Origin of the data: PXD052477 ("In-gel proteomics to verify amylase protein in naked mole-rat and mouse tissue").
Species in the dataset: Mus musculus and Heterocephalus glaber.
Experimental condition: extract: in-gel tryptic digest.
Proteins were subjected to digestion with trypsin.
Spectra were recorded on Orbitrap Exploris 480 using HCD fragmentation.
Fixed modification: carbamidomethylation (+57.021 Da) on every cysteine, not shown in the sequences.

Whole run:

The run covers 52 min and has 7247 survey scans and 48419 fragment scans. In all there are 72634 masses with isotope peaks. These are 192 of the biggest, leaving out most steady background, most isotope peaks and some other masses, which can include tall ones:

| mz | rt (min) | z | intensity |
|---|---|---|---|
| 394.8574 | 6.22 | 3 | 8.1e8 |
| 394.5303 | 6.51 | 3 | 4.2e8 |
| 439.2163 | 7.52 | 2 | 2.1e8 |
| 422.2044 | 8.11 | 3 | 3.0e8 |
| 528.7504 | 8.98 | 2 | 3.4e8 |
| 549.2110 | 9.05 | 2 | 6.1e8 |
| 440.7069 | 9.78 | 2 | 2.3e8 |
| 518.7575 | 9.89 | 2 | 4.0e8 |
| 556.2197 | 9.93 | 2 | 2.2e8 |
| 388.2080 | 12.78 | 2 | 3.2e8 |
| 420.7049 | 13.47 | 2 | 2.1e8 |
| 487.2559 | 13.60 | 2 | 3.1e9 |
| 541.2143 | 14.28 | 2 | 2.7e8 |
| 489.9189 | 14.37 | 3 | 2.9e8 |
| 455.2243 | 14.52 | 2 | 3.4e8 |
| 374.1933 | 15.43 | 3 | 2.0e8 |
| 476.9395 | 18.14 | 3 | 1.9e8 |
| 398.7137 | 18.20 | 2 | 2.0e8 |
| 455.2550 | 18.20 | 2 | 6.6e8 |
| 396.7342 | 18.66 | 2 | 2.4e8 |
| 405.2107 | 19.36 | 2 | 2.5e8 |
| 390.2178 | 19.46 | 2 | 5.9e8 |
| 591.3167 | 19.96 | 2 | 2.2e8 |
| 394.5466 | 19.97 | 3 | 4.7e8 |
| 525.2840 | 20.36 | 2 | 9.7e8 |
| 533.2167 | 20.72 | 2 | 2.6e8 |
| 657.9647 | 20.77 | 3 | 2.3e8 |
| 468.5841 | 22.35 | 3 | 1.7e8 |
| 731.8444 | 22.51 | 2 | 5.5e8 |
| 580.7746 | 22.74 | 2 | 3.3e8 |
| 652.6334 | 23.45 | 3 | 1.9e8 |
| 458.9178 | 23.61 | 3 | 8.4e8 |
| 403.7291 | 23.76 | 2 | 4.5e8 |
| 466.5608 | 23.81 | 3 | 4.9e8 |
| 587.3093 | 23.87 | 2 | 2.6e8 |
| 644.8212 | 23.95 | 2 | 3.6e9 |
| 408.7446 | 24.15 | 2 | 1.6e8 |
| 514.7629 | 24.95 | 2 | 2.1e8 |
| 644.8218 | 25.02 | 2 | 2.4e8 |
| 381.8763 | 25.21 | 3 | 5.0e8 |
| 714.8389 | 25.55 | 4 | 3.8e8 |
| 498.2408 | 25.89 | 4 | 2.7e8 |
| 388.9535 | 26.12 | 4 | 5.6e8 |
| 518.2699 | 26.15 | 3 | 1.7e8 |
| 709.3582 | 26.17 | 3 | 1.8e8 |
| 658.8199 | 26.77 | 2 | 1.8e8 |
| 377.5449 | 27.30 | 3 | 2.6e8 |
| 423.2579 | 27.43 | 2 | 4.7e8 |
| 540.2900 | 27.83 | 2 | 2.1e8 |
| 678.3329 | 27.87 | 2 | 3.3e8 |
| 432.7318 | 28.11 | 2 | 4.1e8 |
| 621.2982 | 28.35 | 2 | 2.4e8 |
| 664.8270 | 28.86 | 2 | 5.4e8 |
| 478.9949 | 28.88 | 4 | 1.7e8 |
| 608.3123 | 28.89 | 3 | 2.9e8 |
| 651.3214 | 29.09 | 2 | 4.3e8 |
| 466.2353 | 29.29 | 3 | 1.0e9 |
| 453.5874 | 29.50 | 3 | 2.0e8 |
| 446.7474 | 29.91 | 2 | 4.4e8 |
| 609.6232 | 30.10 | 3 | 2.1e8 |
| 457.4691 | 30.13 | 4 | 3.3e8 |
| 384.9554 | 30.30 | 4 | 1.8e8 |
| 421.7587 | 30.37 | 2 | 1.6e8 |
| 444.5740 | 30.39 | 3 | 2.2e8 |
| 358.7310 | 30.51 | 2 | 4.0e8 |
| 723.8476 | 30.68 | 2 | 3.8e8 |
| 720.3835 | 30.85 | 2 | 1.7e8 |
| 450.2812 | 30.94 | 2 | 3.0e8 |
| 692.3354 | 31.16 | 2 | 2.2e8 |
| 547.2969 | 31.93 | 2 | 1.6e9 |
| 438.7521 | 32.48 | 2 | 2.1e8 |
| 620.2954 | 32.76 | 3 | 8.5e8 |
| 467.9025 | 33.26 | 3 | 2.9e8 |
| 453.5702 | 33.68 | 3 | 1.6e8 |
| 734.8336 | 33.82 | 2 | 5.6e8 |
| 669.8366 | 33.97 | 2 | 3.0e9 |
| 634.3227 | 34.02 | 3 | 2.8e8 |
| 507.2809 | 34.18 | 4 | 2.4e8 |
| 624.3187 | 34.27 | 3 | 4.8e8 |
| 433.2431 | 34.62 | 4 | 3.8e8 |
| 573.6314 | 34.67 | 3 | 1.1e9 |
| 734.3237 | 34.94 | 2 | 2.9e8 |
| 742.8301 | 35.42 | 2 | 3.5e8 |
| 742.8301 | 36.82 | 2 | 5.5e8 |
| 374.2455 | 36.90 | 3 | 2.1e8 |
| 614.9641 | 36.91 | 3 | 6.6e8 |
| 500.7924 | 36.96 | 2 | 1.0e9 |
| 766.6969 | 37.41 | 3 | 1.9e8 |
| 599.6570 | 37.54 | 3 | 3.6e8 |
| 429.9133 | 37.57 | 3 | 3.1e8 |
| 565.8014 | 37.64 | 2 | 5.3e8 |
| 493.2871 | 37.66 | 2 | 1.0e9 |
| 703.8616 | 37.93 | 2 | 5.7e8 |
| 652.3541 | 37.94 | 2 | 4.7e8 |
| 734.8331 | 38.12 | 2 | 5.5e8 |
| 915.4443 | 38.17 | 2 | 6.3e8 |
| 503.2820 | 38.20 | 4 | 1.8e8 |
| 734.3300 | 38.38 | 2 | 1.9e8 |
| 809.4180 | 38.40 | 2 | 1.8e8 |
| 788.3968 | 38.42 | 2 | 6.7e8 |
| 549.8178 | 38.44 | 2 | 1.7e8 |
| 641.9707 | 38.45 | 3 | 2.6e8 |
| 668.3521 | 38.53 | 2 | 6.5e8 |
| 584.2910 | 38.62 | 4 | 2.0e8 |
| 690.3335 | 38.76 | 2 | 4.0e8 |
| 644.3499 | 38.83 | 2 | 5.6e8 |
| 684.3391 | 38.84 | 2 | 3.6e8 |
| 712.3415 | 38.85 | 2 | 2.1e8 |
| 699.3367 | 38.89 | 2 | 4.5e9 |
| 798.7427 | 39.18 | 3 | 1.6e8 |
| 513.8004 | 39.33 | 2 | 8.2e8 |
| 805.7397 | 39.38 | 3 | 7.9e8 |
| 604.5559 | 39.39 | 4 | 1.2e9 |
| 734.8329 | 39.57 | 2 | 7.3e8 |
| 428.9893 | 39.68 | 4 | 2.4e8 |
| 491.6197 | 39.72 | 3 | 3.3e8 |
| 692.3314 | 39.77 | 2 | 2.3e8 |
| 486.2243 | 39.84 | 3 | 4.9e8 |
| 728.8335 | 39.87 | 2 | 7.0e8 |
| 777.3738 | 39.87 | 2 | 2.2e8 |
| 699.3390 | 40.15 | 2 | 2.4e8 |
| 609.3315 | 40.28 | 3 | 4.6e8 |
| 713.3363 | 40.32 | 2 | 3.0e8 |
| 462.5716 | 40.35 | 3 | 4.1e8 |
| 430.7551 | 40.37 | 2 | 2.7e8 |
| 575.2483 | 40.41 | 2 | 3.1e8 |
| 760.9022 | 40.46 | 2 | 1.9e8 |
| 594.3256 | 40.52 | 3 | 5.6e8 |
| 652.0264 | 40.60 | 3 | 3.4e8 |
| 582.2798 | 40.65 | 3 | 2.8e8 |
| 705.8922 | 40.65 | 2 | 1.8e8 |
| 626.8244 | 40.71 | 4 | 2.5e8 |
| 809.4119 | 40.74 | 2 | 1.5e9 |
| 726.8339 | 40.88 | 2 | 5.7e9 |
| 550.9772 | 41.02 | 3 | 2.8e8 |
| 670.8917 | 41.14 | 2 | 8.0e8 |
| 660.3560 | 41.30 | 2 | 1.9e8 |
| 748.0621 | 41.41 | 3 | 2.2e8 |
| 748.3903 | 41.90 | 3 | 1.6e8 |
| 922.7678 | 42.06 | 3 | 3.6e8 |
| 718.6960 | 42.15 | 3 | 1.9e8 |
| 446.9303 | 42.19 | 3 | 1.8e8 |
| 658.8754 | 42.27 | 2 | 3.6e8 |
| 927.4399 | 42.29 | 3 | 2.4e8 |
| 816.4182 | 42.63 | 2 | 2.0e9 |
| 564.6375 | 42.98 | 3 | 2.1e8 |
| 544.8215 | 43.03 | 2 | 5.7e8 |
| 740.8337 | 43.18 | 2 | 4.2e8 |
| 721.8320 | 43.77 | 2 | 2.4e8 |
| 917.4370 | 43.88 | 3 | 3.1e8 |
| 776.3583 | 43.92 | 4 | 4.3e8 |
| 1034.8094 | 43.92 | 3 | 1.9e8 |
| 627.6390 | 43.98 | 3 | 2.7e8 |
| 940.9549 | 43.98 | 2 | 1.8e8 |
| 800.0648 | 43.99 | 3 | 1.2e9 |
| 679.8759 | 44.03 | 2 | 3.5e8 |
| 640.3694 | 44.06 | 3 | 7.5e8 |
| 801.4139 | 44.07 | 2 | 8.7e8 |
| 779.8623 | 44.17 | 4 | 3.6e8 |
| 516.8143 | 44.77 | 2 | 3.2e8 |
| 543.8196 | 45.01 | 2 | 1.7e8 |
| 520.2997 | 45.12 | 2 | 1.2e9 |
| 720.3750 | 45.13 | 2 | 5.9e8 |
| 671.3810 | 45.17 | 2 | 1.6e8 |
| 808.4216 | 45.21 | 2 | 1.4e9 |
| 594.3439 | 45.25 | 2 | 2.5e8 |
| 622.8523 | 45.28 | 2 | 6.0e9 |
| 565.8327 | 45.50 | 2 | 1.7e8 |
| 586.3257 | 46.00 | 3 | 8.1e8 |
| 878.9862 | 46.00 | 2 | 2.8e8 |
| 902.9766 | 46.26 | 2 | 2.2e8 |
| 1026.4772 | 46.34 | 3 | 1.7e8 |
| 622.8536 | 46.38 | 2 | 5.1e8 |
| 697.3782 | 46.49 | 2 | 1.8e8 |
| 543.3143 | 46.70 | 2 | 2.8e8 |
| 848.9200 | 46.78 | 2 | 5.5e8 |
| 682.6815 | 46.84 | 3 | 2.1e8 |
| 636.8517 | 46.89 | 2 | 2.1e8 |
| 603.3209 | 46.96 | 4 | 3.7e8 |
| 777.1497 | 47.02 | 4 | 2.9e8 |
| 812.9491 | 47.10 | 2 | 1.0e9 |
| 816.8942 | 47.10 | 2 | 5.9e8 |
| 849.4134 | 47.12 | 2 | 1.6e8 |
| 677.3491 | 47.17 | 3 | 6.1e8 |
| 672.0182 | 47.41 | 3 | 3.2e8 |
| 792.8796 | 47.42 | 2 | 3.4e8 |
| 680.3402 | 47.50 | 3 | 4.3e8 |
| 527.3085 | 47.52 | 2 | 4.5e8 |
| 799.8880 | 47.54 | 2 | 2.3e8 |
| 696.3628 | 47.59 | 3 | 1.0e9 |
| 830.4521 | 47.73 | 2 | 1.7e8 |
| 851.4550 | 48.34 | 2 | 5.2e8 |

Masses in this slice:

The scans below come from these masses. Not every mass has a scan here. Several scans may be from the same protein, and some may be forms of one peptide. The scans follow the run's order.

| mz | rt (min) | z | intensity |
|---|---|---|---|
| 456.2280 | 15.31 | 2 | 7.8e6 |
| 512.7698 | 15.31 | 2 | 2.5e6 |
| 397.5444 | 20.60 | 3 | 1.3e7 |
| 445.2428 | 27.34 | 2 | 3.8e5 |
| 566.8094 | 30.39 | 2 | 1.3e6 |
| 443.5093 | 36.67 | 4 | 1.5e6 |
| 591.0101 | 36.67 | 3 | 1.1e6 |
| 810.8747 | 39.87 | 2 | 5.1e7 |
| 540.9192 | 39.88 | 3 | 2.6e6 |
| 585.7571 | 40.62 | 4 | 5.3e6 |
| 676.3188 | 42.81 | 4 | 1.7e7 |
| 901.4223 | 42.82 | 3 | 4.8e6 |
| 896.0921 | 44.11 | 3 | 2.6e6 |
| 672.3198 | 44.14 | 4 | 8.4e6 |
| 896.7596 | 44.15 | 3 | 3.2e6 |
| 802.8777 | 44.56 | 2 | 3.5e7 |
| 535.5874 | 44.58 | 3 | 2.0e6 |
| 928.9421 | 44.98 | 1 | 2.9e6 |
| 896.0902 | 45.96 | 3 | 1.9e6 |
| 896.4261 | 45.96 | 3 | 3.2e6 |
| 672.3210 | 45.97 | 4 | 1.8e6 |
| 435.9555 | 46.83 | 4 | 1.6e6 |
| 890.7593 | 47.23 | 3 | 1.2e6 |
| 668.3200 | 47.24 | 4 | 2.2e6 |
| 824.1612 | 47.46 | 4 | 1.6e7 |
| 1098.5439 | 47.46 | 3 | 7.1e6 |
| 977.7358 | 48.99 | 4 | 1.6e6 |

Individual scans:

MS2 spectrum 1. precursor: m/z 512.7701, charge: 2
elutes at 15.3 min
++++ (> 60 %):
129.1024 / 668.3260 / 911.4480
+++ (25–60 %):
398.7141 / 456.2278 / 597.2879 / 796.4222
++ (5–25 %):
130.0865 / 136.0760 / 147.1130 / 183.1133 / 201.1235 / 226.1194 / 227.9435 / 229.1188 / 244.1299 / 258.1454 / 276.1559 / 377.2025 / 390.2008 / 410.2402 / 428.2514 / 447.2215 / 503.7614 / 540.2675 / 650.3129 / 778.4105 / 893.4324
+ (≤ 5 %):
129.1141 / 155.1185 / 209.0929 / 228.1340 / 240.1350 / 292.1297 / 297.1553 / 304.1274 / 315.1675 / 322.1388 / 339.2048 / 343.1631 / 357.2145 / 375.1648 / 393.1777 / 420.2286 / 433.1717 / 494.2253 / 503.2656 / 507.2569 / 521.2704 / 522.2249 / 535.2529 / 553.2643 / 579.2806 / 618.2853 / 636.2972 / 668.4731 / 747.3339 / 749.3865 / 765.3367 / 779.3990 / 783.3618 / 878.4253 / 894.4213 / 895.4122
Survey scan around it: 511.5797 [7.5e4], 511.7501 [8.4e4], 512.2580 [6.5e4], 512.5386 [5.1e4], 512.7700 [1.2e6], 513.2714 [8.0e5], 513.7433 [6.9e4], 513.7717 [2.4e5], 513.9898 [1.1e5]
Leading candidate: IDKAGYTEK (99%)
Identified fragments:
y_6	668.3260
y_8	911.4480
y_1-H2O	129.1024
y_5	597.2879
y_7	796.4222
y_8 2+	456.2278
y_7 2+	398.7141
y_1	147.1130
internal-DK	244.1299
y_7-NH3 2+	390.2008
y_3	377.2025
a_2	201.1235
y_6-H2O	650.3129
b_2	229.1188
y_2-H2O	258.1454
y_1-NH3	130.0865
y_2	276.1559
b_4	428.2514
y_4	540.2675
y_8-H2O	893.4324
b_4-H2O	410.2402
y_8-H2O 2+	447.2215
y_7-H2O	778.4105
imm. Y	136.0760
p-H2O 2+	503.7614
internal-DKA	315.1675
y_8-NH3	894.4213
internal-AGYT	393.1777
b_3-H2O	339.2048
y_7-NH3	779.3990
b_8	878.4253
internal-GYT-H2O	304.1274
b_7	749.3865
b_3	357.2145
y_5-H2O	579.2806
internal-AGY	292.1297
internal-GYT	322.1388

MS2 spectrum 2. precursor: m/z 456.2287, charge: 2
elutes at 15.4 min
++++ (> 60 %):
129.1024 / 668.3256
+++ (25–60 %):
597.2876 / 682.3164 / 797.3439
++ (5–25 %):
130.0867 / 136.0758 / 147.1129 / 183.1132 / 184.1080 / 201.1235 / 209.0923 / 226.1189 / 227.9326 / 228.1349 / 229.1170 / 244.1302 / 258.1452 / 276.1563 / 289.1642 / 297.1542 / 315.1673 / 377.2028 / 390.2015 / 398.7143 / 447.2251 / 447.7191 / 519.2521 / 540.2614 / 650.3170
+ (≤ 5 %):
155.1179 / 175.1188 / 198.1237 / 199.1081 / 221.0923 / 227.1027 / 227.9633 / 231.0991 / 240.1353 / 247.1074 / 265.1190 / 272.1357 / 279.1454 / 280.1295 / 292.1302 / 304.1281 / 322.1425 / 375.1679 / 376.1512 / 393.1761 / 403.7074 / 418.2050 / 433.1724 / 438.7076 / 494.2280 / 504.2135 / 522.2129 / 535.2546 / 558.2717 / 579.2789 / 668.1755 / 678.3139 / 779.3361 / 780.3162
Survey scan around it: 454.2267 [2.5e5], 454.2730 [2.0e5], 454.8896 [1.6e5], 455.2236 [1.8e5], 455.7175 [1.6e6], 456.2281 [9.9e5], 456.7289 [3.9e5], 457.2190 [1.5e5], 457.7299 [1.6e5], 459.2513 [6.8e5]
Compared with scan 1, the neutral mass is about 113.08 Da lighter. The two peak together, so the shorter may have broken off the longer in the ion source. Recurring here: that scan's y_1, y_2, y_3, y_4, y_5, y_6 and y_7 2+. Shifted by that mass: that scan's b_3 to 244.1302 (b_2 here), b_4 to 315.1673 (b_3 here).
Leading candidate: DKAGYTEK (99%)
Identified fragments:
y_6	668.3256
y_1-H2O	129.1024
y_5	597.2876
b_2-H2O	226.1189
y_1	147.1129
y_3	377.2028
imm. Y	136.0758
y_7 2+	398.7143
y_6-H2O	650.3170
y_1-NH3	130.0867
b_2	244.1302
y_2-H2O	258.1452
y_2	276.1563
b_3-H2O	297.1542
p-NH3 2+	447.7191
y_7-NH3 2+	390.2015
p-H2O 2+	447.2251
y_4	540.2614
b_3	315.1673
internal-AGYT	393.1761
b_2-NH3	227.1027
y_5-H2O	579.2789
internal-YT-H2O	247.1074
internal-YT	265.1190
internal-TE	231.0991
internal-GYT	322.1425
internal-GYT-H2O	304.1281
internal-AGY	292.1302
b_5	535.2546
internal-GY	221.0923

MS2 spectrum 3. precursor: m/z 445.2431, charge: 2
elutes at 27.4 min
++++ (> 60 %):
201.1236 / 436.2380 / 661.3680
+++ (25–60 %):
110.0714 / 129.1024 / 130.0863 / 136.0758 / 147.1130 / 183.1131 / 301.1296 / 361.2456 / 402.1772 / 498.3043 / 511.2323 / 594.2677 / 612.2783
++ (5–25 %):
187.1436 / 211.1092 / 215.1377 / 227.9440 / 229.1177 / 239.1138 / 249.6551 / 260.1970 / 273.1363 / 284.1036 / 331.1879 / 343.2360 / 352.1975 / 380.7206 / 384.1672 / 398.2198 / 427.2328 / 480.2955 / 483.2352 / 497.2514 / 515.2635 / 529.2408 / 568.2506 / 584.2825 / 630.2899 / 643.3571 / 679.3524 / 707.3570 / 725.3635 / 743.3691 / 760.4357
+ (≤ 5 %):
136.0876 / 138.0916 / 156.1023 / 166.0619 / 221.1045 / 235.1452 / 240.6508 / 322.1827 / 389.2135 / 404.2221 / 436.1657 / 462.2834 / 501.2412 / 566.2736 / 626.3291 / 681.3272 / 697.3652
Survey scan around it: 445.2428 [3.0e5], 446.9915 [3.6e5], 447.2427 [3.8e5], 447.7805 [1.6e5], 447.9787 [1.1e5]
Leading candidate: EVYHTLK (99%)
Identified fragments:
a_2	201.1236
y_5	661.3680
p-H2O 2+	436.2380
imm. Y	136.0758
y_1	147.1130
y_3	361.2456
y_4	498.3043
y_1-H2O	129.1024
b_5-H2O	612.2783
y_1-NH3	130.0863
imm. H	110.0714
internal-YH	301.1296
internal-YHT	402.1772
b_4-H2O	511.2323
y_5 2+	331.1879
y_4-H2O	480.2955
internal-HT	239.1138
y_5-H2O	643.3571
internal-YHT-H2O	384.1672
y_2	260.1970
b_2	229.1177
y_4 2+	249.6551
b_6-H2O	725.3635
internal-YH-CO	273.1363
y_6	760.4357
y_6 2+	380.7206
b_6	743.3691
b_2-H2O	211.1092
internal-HTL	352.1975
internal-YHTL	515.2635
y_3-H2O	343.2360
b_5	630.2899
b_4	529.2408
internal-TL-CO	187.1436
internal-TL	215.1377
internal-HT-H2O	221.1045
y_4-H2O 2+	240.6508
y_5-H2O 2+	322.1827

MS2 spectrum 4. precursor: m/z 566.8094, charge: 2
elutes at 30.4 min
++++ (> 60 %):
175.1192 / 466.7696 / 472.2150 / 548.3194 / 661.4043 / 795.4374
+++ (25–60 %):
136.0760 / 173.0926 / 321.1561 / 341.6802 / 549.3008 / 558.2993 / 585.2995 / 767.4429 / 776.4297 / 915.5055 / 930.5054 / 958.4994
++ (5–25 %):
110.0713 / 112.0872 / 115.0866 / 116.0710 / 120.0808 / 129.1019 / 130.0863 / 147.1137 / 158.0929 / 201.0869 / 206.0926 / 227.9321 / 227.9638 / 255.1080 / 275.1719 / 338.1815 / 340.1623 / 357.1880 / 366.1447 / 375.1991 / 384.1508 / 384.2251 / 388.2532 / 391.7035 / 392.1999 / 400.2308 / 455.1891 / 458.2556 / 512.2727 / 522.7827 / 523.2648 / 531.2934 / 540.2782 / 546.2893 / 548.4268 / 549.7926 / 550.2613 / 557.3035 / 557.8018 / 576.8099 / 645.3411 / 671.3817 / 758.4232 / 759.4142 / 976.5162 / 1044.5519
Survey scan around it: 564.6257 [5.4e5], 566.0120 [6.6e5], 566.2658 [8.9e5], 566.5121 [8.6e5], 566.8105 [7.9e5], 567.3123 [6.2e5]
Leading candidate: AERDLPLYR (99%)
Identified fragments:
y_1	175.1192
y_4	548.3194
b_7	795.4374
y_5	661.4043
y_7 2+	466.7696
b_4	472.2150
y_6	776.4297
a_8	930.5054
b_5	585.2995
imm. Y	136.0760
b_8	958.4994
a_7	767.4429
y_2-NH3	321.1561
y_7-NH3	915.5055
a_2	173.0926
b_6 2+	341.6802
p-NH3 2+	558.2993
b_2	201.0869
y_8 2+	531.2934
b_4-NH3	455.1891
y_7-NH3 2+	458.2556
b_3	357.1880
y_1-NH3	158.0929
p-H2O 2+	557.8018
a_5	557.3035
imm. R-NH3	112.0872
y_2	338.1815
y_8-NH3	1044.5519
y_8-NH3 2+	522.7827
y_6-H2O	758.4232
b_3-NH3	340.1623

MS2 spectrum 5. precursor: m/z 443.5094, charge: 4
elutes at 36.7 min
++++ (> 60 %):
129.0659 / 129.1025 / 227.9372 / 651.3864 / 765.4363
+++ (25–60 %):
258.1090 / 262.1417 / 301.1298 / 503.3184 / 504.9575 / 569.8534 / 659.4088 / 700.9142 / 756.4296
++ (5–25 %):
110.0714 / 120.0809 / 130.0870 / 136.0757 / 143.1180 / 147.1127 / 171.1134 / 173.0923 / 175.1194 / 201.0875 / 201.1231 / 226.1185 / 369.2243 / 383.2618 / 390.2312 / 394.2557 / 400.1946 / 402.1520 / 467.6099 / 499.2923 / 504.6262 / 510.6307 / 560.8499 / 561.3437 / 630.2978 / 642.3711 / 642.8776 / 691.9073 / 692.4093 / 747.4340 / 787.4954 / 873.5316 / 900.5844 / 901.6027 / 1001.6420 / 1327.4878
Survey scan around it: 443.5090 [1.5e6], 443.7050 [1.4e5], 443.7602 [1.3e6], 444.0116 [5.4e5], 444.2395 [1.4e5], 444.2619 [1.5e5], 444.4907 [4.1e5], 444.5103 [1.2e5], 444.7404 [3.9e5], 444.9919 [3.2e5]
Leading candidate: LGAEVYHTLKGVIKDK (99%)
Identified fragments:
y_1-H2O	129.1025
internal-GA	129.0659
y_13 2+	765.4363
y_11 2+	651.3864
y_12 2+	700.9142
y_10 2+	569.8534
y_13-H2O 2+	756.4296
y_6	659.4088
internal-GAE	258.1090
y_2	262.1417
internal-YH	301.1298
y_4	503.3184
y_10-H2O 2+	560.8499
y_9	1001.6420
imm. H	110.0714
imm. Y	136.0757
b_2	171.1134
internal-AE-CO	173.0923
y_1	147.1127
y_8	900.5844
y_12-NH3 2+	692.4093
internal-AE	201.0875
y_7	787.4954
y_13 3+	510.6307
y_1-NH3	130.0870
y_12-H2O 2+	691.9073
a_2	143.1180
y_11-NH3 2+	642.8776
y_3	390.2312
y_6-NH3	642.3711
y_10-NH3 2+	561.3437
y_7 2+	394.2557
internal-VYH	400.1946
y_12 3+	467.6099

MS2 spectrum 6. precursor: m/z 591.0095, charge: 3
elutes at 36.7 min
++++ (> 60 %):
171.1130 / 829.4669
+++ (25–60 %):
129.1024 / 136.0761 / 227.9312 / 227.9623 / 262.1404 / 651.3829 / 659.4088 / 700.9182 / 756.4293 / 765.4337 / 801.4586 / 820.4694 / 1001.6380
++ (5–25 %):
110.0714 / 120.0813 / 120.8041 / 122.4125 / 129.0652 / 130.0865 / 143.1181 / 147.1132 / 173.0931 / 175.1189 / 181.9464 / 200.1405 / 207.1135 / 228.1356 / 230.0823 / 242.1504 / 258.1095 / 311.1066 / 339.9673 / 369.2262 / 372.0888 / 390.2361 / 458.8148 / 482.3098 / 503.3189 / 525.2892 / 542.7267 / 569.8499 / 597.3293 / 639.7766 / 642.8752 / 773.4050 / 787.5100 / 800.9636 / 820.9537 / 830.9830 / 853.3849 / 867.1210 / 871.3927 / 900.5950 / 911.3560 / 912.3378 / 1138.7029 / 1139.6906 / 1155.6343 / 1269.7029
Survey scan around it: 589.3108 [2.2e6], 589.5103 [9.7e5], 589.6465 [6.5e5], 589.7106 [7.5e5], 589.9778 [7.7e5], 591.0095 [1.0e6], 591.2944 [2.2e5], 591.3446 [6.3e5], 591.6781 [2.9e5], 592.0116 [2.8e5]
The same neutral mass as scan 5, at another charge and at about the same time. The peaks in common include scan 5's y_6, y_7, y_8, y_9, y_10 2+, y_11 2+, y_12 2+ and y_13 2+.
Leading candidate: LGAEVYHTLKGVIKDK (99%)
Identified fragments:
y_15 2+	829.4669
b_2	171.1130
y_1-H2O	129.1024
y_13 2+	765.4337
y_11 2+	651.3829
y_14 2+ M+1	801.4586
y_9	1001.6380
y_12 2+	700.9182
imm. Y	136.0761
y_2	262.1404
y_6	659.4088
y_13-H2O 2+	756.4293
y_15-H2O 2+	820.4694
a_2	143.1181
y_14 2+	800.9636
y_10	1138.7029
y_15-NH3 2+	820.9537
internal-GAE	258.1095
y_1	147.1132
y_10 2+	569.8499
y_8	900.5950
y_7	787.5100
y_4	503.3189
b_3	242.1504
internal-GA	129.0652
y_3	390.2361
imm. H	110.0714
y_11-NH3 2+	642.8752
y_1-NH3	130.0865

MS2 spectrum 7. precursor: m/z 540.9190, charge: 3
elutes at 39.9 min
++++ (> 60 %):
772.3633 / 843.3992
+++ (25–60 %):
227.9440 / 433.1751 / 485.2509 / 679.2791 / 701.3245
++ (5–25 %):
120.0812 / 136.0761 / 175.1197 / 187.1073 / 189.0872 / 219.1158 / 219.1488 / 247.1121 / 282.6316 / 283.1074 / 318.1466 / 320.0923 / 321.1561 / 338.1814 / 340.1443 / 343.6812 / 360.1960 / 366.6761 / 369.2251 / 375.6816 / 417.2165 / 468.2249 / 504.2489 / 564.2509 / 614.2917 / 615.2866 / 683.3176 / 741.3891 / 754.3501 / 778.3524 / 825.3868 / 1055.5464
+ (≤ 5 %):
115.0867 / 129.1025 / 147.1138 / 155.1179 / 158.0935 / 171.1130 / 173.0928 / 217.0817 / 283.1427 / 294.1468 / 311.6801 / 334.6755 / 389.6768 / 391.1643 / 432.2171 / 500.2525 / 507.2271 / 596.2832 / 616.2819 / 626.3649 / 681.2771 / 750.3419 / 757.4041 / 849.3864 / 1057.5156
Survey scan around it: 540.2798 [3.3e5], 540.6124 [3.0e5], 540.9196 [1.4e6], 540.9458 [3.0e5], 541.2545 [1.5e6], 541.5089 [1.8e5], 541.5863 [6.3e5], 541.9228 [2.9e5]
Leading candidate: M(+15.99)VIGM(+15.99)DVAASEFYR (99%)
Identified fragments:
y_7	843.3992
y_6	772.3633
b_6	679.2791
y_5	701.3245
y_3	485.2509
internal-IGM(+15.99)D	433.1751
b_3	360.1960
y_4	614.2917
b_4	417.2165
b_2	247.1121
a_2	219.1158
imm. F	120.0812
y_7-H2O	825.3868
b_7	778.3524
y_1	175.1197
y_2	338.1814
b_5	564.2509
internal-GM(+15.99)D	320.0923
y_2-NH3	321.1561
internal-IGM(+15.99)	318.1466
y_6-H2O	754.3501
y_5-H2O	683.3176
internal-SE-CO	189.0872
imm. Y	136.0761
y_3-NH3	468.2249
b_5-CH4SO	500.2525
b_8	849.3864
y_4-H2O	596.2832
internal-IG	171.1130
y_1-NH3	158.0935
internal-SE	217.0817

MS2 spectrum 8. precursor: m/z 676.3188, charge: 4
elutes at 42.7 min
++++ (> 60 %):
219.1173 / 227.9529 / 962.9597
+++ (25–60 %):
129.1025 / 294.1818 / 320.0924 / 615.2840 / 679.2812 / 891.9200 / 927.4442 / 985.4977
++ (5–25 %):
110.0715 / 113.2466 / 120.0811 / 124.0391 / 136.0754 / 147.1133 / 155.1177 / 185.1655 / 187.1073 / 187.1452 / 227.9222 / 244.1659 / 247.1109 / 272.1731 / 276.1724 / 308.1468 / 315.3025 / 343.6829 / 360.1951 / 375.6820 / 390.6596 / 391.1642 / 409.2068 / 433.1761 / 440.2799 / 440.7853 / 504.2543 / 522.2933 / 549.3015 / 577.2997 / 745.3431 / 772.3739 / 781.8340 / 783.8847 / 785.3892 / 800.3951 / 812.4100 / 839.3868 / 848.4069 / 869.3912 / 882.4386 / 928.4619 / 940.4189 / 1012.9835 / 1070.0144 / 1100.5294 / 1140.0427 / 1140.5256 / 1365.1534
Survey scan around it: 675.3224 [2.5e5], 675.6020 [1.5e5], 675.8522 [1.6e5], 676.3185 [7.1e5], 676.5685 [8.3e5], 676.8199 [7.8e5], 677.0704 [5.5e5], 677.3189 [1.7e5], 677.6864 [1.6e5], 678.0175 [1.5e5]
Relative to scan 7, the neutral mass is about 1081.51 Da heavier. Recurring here: that scan's b_2, b_3 and b_6.
Leading candidate: M(+15.99)VIGM(+15.99)DVAASEFYRDGKYDLDFK (99%)
Identified fragments:
y_16 2+	962.9597
a_2	219.1173
y_15 2+	927.4442
y_2	294.1818
y_14 2+	891.9200
b_6	679.2812
y_1-H2O	129.1025
y_8	985.4977
b_6-CH4SO	615.2840
internal-GM(+15.99)D	320.0924
internal-IGM(+15.99)D	433.1761
imm. Y	136.0754
b_2	247.1109
y_18 2+	1070.0144
b_3	360.1951
y_4	522.2933
y_13 2+	848.4069
imm. F	120.0811
y_12 2+	783.8847
y_1	147.1133
y_6	800.3951
y_3	409.2068
b_8-CH4SO	785.3892
y_2-H2O	276.1724
y_9	1100.5294

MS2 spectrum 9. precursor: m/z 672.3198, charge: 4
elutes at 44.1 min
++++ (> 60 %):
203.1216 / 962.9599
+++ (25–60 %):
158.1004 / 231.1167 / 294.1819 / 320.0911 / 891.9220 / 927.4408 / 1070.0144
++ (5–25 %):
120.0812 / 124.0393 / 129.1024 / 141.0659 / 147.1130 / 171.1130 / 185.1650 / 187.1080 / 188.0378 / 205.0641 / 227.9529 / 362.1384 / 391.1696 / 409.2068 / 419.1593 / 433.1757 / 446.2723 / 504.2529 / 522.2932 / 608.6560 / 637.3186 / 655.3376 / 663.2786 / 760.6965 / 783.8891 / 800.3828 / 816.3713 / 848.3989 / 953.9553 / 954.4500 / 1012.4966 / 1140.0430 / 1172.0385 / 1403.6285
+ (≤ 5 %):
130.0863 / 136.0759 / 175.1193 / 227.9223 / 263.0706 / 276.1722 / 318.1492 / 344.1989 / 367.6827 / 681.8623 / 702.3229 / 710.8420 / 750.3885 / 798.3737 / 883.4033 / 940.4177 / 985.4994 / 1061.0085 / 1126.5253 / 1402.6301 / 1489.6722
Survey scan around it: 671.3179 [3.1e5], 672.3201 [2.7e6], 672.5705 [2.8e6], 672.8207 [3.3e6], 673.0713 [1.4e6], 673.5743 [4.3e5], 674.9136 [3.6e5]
Relative to scan 8, the neutral mass is about 16.00 Da lighter. Shared peaks include scan 8's y_6, y_8, y_12 2+, y_13 2+, y_14 2+, y_15 2+, y_16 2+ and y_18 2+. Moved by the same mass: scan 8's b_2 to 231.1167, b_3 to 344.1989, b_6 to 663.2786.
Leading candidate: MVIGM(+15.99)DVAASEFYRDGKYDLDFK (99%)
Identified fragments:
a_2	203.1216
y_16 2+	962.9599
y_2	294.1819
b_2	231.1167
y_15 2+	927.4408
y_14 2+	891.9220
internal-GM(+15.99)D	320.0911
y_18 2+	1070.0144
internal-IGM(+15.99)D	433.1757
y_4	522.2932
y_17 2+	1012.4966
y_1-H2O	129.1024
y_20 2+	1172.0385
y_20-CH4SO 2+	1140.0430
b_6	663.2786
y_6	800.3828
y_1	147.1130
y_16-NH3 2+	954.4500
y_12 2+	783.8891
y_5	637.3186
y_3	409.2068
y_13 2+	848.3989
internal-GM(+15.99)	205.0641
internal-IG	171.1130
imm. F	120.0812
internal-GM(+15.99)DV	419.1593
y_16-H2O 2+	953.9553
internal-M(+15.99)DV	362.1384
internal-IGM(+15.99)	318.1492
b_21 3+	798.3737
y_8	985.4994
internal-M(+15.99)D	263.0706
y_2-H2O	276.1722
b_3	344.1989
y_1-NH3	130.0863
y_14-NH3 2+	883.4033
y_18-H2O 2+	1061.0085
imm. Y	136.0759

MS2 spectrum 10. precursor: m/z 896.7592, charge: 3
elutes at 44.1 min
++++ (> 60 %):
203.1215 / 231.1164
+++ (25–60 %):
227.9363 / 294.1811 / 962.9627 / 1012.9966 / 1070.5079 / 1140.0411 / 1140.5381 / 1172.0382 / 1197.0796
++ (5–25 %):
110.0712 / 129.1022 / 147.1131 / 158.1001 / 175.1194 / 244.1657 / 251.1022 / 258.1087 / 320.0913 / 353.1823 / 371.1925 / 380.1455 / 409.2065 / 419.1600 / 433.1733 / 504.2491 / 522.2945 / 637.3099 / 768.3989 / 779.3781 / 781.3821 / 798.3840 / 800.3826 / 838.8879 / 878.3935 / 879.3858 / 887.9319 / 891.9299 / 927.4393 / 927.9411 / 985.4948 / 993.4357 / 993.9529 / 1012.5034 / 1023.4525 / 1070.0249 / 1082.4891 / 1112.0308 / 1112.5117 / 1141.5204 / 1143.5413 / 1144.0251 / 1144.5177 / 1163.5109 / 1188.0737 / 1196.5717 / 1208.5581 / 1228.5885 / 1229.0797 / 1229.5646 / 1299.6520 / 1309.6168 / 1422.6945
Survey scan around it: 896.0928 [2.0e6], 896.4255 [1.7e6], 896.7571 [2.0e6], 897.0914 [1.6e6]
Leading candidate: MVIGM(+15.99)DVAASEFYRDGKYDLDFK as its M+2 isotope (99%)
Identified fragments:
a_2	203.1215
b_2	231.1164
y_20-CH4SO 2+ M+1	1140.5381
y_16 2+	962.9627
y_2	294.1811
y_20 2+	1172.0382
y_20-CH4SO 2+	1140.0411
y_17 2+ M+1	1012.9966
y_21 2+ M+1	1229.0797
y_4	522.2945
y_15 2+ M+1	927.9411
y_17 2+	1012.5034
internal-GM(+15.99)D	320.0913
y_18 2+	1070.0249
y_21 2+	1228.5885
y_14 2+	891.9299
y_1-H2O	129.1022
y_15 2+	927.4393
y_3	409.2065
y_8	985.4948
y_5	637.3099
internal-IGM(+15.99)D	433.1733
y_1	147.1131
y_6	800.3826
internal-GM(+15.99)DV	419.1600
y_19 2+	1143.5413
y_20-NH3 2+	1163.5109

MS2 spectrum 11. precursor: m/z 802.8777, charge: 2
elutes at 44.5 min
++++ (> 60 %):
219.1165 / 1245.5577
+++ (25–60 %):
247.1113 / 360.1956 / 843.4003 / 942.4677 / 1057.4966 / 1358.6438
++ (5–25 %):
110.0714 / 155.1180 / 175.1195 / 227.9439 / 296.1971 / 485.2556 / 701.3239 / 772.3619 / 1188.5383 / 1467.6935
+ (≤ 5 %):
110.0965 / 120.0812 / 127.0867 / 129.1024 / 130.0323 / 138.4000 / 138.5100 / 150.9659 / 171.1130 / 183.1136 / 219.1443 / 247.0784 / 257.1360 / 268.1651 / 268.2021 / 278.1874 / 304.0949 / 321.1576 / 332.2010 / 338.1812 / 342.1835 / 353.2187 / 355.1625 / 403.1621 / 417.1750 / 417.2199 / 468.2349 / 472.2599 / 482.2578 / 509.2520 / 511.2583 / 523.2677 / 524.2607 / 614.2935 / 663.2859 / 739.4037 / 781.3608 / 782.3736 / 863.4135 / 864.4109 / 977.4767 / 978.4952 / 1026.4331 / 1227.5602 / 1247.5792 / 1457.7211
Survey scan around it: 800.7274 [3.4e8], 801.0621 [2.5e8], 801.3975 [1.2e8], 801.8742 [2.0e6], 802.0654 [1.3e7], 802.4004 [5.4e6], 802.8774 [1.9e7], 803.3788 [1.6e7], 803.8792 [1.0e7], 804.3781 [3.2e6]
Relative to scan 7, the neutral mass is about 15.99 Da lighter. Shared peaks include scan 7's b_4, y_1, y_2, y_3, y_4, y_5, y_6 and y_7. Moved by the same mass: scan 7's b_6 to 663.2859.
Leading candidate: M(+15.99)VIGMDVAASEFYR (99%)
Identified fragments:
y_11	1245.5577
a_2	219.1165
y_12	1358.6438
y_7	843.4003
y_9	1057.4966
b_2	247.1113
b_3	360.1956
y_8	942.4677
y_6	772.3619
y_10	1188.5383
y_5	701.3239
b_3-CH4SO	296.1971
y_3	485.2556
y_1	175.1195
b_4-CH4SO	353.2187
b_4	417.2199
y_4	614.2935
a_3	332.2010
b_2-CH4SO	183.1136
b_6	663.2859
y_2	338.1812
imm. F	120.0812
b_3-H2O	342.1835
internal-IG	171.1130
internal-GMD	304.0949
y_13	1457.7211
y_2-NH3	321.1576
internal-GMDV	403.1621

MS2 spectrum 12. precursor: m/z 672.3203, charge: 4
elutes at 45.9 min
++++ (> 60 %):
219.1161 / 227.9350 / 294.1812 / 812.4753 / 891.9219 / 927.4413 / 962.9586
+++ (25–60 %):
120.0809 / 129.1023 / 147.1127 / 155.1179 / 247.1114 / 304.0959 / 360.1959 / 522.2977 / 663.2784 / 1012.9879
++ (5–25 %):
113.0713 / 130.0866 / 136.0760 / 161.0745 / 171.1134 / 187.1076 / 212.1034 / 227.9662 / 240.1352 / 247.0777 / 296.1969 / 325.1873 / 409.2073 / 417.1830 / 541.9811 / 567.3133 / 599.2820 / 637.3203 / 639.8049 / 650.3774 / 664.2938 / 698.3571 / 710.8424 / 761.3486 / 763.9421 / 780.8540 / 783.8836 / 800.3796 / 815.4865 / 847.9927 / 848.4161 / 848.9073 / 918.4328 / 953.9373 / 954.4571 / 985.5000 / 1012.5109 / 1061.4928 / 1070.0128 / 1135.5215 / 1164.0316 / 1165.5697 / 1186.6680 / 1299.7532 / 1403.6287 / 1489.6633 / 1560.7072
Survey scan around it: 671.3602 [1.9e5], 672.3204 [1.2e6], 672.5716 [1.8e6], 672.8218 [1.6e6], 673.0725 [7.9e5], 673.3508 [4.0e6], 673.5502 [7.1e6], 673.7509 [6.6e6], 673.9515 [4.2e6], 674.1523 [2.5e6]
The same precursor as scan 9, but 2 min later. A modification may sit on another residue here, which would move the fragments between the two sites. Shared peaks include scan 9's y_6, y_8, y_12 2+, y_13 2+, y_14 2+, y_15 2+, y_16 2+ and y_18 2+.
Leading candidate: M(+15.99)VIGMDVAASEFYRDGKYDLDFK (99%)
Identified fragments:
a_2	219.1161
y_16 2+	962.9586
y_15 2+	927.4413
y_2	294.1812
y_14 2+	891.9219
imm. F	120.0809
b_6	663.2784
y_1-H2O	129.1023
b_3	360.1959
b_2	247.1114
y_4	522.2977
y_1	147.1127
internal-GMD	304.0959
y_18 2+	1070.0128
y_20 2+	1164.0316
y_12 2+	783.8836
b_6-CH4SO	599.2820
b_7-CH4SO	698.3571
internal-IGMD	417.1830
y_13 2+	848.4161
y_6	800.3796
y_16-NH3 2+	954.4571
y_3	409.2073
imm. Y	136.0760
internal-IG	171.1134
y_1-NH3	130.0866
b_3-CH4SO	296.1969
y_5	637.3203
y_19 2+	1135.5215
y_15-H2O 2+	918.4328
y_8	985.5000
y_18-NH3 2+	1061.4928

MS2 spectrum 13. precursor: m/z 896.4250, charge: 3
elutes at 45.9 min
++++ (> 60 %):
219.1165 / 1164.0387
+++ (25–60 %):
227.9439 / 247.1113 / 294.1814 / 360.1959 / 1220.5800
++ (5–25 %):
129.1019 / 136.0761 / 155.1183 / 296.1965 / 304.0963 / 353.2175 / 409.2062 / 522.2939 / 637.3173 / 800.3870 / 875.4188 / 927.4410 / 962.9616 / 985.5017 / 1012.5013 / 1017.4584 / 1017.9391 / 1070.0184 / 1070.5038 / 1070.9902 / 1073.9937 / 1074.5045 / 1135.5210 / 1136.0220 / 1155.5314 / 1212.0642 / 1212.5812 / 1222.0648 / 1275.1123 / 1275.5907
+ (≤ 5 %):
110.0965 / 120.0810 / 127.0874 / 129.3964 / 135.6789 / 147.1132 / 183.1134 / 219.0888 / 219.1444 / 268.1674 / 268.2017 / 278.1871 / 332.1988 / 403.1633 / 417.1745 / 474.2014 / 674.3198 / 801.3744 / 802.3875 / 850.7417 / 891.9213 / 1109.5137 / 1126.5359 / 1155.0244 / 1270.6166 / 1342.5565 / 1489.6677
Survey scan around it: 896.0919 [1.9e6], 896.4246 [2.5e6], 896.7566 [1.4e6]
Leading candidate: M(+15.99)VIGMDVAASEFYRDGKYDLDFK as its M+1 isotope (99%)
Identified fragments:
a_2	219.1165
y_20 2+	1164.0387
b_2	247.1113
y_21 2+	1220.5800
b_3	360.1959
y_2	294.1814
y_16 2+	962.9616
y_17 2+	1012.5013
y_4	522.2939
y_19 2+ M+1	1136.0220
y_20-NH3 2+	1155.5314
y_3	409.2062
b_19-H2O 2+ M+1	1074.5045
y_8	985.5017
b_3-CH4SO	296.1965
y_5	637.3173
internal-GMD	304.0963
y_15 2+	927.4410
y_1-H2O	129.1019
y_21-NH3 2+	1212.0642
b_19-H2O 2+	1073.9937
y_19 2+	1135.5210
b_4-CH4SO	353.2175
imm. Y	136.0761
y_6	800.3870
y_1	147.1132
a_3	332.1988
b_2-CH4SO	183.1134
y_14 2+	891.9213
y_20-H2O 2+	1155.0244
imm. F	120.0810
internal-GMDV	403.1633

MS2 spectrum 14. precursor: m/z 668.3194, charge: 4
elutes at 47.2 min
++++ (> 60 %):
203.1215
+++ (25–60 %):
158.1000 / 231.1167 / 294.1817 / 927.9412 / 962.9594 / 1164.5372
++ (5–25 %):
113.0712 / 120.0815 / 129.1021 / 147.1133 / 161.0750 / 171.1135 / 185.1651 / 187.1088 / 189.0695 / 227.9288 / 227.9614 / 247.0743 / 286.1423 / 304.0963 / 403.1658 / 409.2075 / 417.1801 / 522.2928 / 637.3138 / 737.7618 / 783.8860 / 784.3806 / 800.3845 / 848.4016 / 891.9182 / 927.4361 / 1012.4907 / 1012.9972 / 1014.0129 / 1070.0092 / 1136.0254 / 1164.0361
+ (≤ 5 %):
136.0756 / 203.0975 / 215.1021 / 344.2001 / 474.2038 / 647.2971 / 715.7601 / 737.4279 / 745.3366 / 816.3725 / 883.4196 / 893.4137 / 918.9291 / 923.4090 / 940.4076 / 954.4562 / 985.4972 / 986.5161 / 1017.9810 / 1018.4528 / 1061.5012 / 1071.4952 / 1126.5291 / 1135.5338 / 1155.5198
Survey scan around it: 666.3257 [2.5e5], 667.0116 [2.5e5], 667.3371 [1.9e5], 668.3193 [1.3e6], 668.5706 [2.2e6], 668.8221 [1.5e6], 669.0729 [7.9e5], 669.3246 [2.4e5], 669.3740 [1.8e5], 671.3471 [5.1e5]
Against scan 9, this peptide measures about 16.00 Da lighter. Recurring here: scan 9's y_8, y_12 2+, y_13 2+, y_14 2+, y_15 2+, y_16 2+, y_17 2+ and y_18 2+. Shifted by that mass, divided by the ion's charge: scan 9's y_20 2+ to 1164.0361.
Leading candidate: MVIGMDVAASEFYRDGKYDLDFK (99%)
Identified fragments:
a_2	203.1215
y_16 2+	962.9594
y_2	294.1817
b_2	231.1167
y_15 2+ M+1	927.9412
y_20 2+ M+1	1164.5372
y_15 2+	927.4361
y_17 2+ M+1	1012.9972
y_18 2+	1070.0092
y_14 2+	891.9182
internal-GMD	304.0963
y_1-H2O	129.1021
y_20 2+	1164.0361
internal-IGMD	417.1801
y_4	522.2928
y_17 2+	1012.4907
internal-DV-CO	187.1088
y_1	147.1133
y_3	409.2075
y_6	800.3845
internal-GM-CO	161.0750
internal-GM	189.0695
internal-IG	171.1135
internal-MD	247.0743
y_12 2+ M+1	784.3806
y_13 2+	848.4016
imm. F	120.0815
y_5	637.3138
internal-DVA	286.1423
internal-GMDV	403.1658
y_12 2+	783.8860
imm. Y	136.0756
y_18-NH3 2+	1061.5012
b_6	647.2971
y_19-H2O 2+	1126.5291
b_3	344.2001
y_16-NH3 2+	954.4562
internal-DV	215.1021
y_20-NH3 2+	1155.5198
y_19 2+	1135.5338
y_14-NH3 2+	883.4196
y_15-NH3 2+	918.9291
y_8	985.4972

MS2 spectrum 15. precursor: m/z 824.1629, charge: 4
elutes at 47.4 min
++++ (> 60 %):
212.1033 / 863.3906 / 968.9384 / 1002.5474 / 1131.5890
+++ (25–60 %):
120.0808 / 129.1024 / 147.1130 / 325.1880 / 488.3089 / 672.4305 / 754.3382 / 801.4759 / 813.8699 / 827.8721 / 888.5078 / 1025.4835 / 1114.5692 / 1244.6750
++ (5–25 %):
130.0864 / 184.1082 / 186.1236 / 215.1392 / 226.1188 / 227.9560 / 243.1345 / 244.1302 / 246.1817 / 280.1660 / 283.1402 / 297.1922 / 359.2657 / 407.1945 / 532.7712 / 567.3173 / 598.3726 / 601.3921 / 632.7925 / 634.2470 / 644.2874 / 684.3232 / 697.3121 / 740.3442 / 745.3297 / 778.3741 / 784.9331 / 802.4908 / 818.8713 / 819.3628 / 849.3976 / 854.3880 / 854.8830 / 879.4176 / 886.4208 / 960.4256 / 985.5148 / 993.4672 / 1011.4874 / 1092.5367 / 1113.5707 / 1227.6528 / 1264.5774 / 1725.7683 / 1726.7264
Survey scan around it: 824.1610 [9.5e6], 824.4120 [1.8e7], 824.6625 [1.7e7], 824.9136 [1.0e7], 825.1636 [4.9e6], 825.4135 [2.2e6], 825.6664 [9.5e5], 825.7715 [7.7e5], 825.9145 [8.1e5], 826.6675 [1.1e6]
Leading candidate: DKYGKDATNVGDEGGFAPNILENSEALELVK (99%)
Identified fragments:
y_10	1131.5890
internal-PN	212.1033
b_19 2+	968.9384
b_17 2+	863.3906
y_9	1002.5474
y_11	1244.6750
y_6	672.4305
y_8	888.5078
b_15 2+	754.3382
imm. F	120.0808
internal-PNI	325.1880
b_20 2+	1025.4835
y_7	801.4759
b_16 2+	827.8721
y_4	488.3089
y_10-NH3	1114.5692
y_1	147.1130
y_1-H2O	129.1024
b_17-NH3 2+	854.8830
y_3	359.2657
y_5	601.3921
internal-LE	243.1345
b_10	1092.5367
b_17-H2O 2+	854.3880
y_9-NH3	985.5148
y_10-H2O	1113.5707
internal-PN-CO	184.1082
b_9	993.4672
b_2-H2O	226.1188
y_14 2+	784.9331
y_2	246.1817
b_12 2+	632.7925
internal-APN	283.1402
y_1-NH3	130.0864
b_17	1725.7683
b_2	244.1302
b_19-NH3 2+	960.4256
y_11-NH3	1227.6528
b_3	407.1945
b_12	1264.5774
b_16-NH3 2+	819.3628
b_7	778.3741
b_8	879.4176
internal-PNILE	567.3173
b_15-H2O 2+	745.3297
internal-LE-CO	215.1392
internal-GK	186.1236
b_16-H2O 2+	818.8713
b_13 2+	697.3121

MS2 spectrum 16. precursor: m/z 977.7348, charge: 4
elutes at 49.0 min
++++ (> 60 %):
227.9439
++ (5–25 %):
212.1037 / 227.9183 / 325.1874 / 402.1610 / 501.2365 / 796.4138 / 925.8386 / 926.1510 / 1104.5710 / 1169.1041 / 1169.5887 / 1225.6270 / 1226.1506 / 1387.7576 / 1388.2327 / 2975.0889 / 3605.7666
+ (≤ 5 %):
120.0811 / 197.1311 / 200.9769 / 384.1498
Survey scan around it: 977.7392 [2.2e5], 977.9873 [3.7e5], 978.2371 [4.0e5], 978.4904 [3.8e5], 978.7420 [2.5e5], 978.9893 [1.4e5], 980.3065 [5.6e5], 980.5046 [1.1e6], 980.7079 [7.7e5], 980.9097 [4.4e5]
Leading candidate: DATNVGDEGGFAPNILENSEALELVKEAIDKAGYTEK (60%)
Identified fragments:
y_33 3+	1169.5887
y_7	796.4138
y_21 2+	1169.1041
y_22 2+	1225.6270
b_5	501.2365
b_4	402.1610
y_20 2+	1104.5710
internal-PNI	325.1874
b_4-H2O	384.1498
imm. F	120.0811

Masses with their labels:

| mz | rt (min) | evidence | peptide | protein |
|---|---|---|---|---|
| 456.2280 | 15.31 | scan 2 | DKAGYTEK | Eno2 |
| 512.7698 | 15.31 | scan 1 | IDKAGYTEK | Eno2 |
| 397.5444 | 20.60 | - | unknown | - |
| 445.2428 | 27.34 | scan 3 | EVYHTLK | Eno2 |
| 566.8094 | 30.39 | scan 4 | AERDLPLYR | Eno2 |
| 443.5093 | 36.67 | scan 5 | LGAEVYHTLKGVIKDK | Eno2 |
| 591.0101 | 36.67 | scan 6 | LGAEVYHTLKGVIKDK | Eno2 |
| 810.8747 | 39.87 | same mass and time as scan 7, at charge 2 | M(+15.99)VIGM(+15.99)DVAASEFYR | Eno2 |
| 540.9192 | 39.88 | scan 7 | M(+15.99)VIGM(+15.99)DVAASEFYR | Eno2 |
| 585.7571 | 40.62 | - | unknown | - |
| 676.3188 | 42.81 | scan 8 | M(+15.99)VIGM(+15.99)DVAASEFYRDGKYDLDFK | Eno2 |
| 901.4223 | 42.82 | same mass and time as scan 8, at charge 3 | M(+15.99)VIGM(+15.99)DVAASEFYRDGKYDLDFK | Eno2 |
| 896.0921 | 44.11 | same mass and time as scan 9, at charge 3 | MVIGM(+15.99)DVAASEFYRDGKYDLDFK | Eno2 |
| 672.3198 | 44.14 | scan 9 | MVIGM(+15.99)DVAASEFYRDGKYDLDFK | Eno2 |
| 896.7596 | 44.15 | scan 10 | MVIGM(+15.99)DVAASEFYRDGKYDLDFK as its M+2 isotope | Eno2 |
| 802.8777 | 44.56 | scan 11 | M(+15.99)VIGMDVAASEFYR | Eno2 |
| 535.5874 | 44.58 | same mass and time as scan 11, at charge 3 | M(+15.99)VIGMDVAASEFYR | Eno2 |
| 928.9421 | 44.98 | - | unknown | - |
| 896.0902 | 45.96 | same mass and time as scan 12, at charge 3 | M(+15.99)VIGMDVAASEFYRDGKYDLDFK | Eno2 |
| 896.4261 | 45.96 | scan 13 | M(+15.99)VIGMDVAASEFYRDGKYDLDFK as its M+1 isotope | Eno2 |
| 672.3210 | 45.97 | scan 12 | M(+15.99)VIGMDVAASEFYRDGKYDLDFK | Eno2 |
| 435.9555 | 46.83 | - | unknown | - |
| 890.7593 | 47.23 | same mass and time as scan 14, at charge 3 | MVIGMDVAASEFYRDGKYDLDFK | Eno2 |
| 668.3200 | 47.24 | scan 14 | MVIGMDVAASEFYRDGKYDLDFK | Eno2 |
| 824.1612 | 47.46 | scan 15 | DKYGKDATNVGDEGGFAPNILENSEALELVK | Eno2 |
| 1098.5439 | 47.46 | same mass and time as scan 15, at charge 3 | DKYGKDATNVGDEGGFAPNILENSEALELVK | Eno2 |
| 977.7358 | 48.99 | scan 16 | DATNVGDEGGFAPNILENSEALELVKEAIDKAGYTEK (uncertain) | Eno2, if the peptide is right |

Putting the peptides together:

- Scans 1, 2, 3, 4, 5, 6, 7, 8, 9, 10, 11, 12, 13, 14 and 15: 8 peptides of Gamma-enolase (Eno2, P17183, Mus musculus). These scans cover residues 124-132, 184-228 and 231-262 of its 434 residues. Scan 16 may belong here too.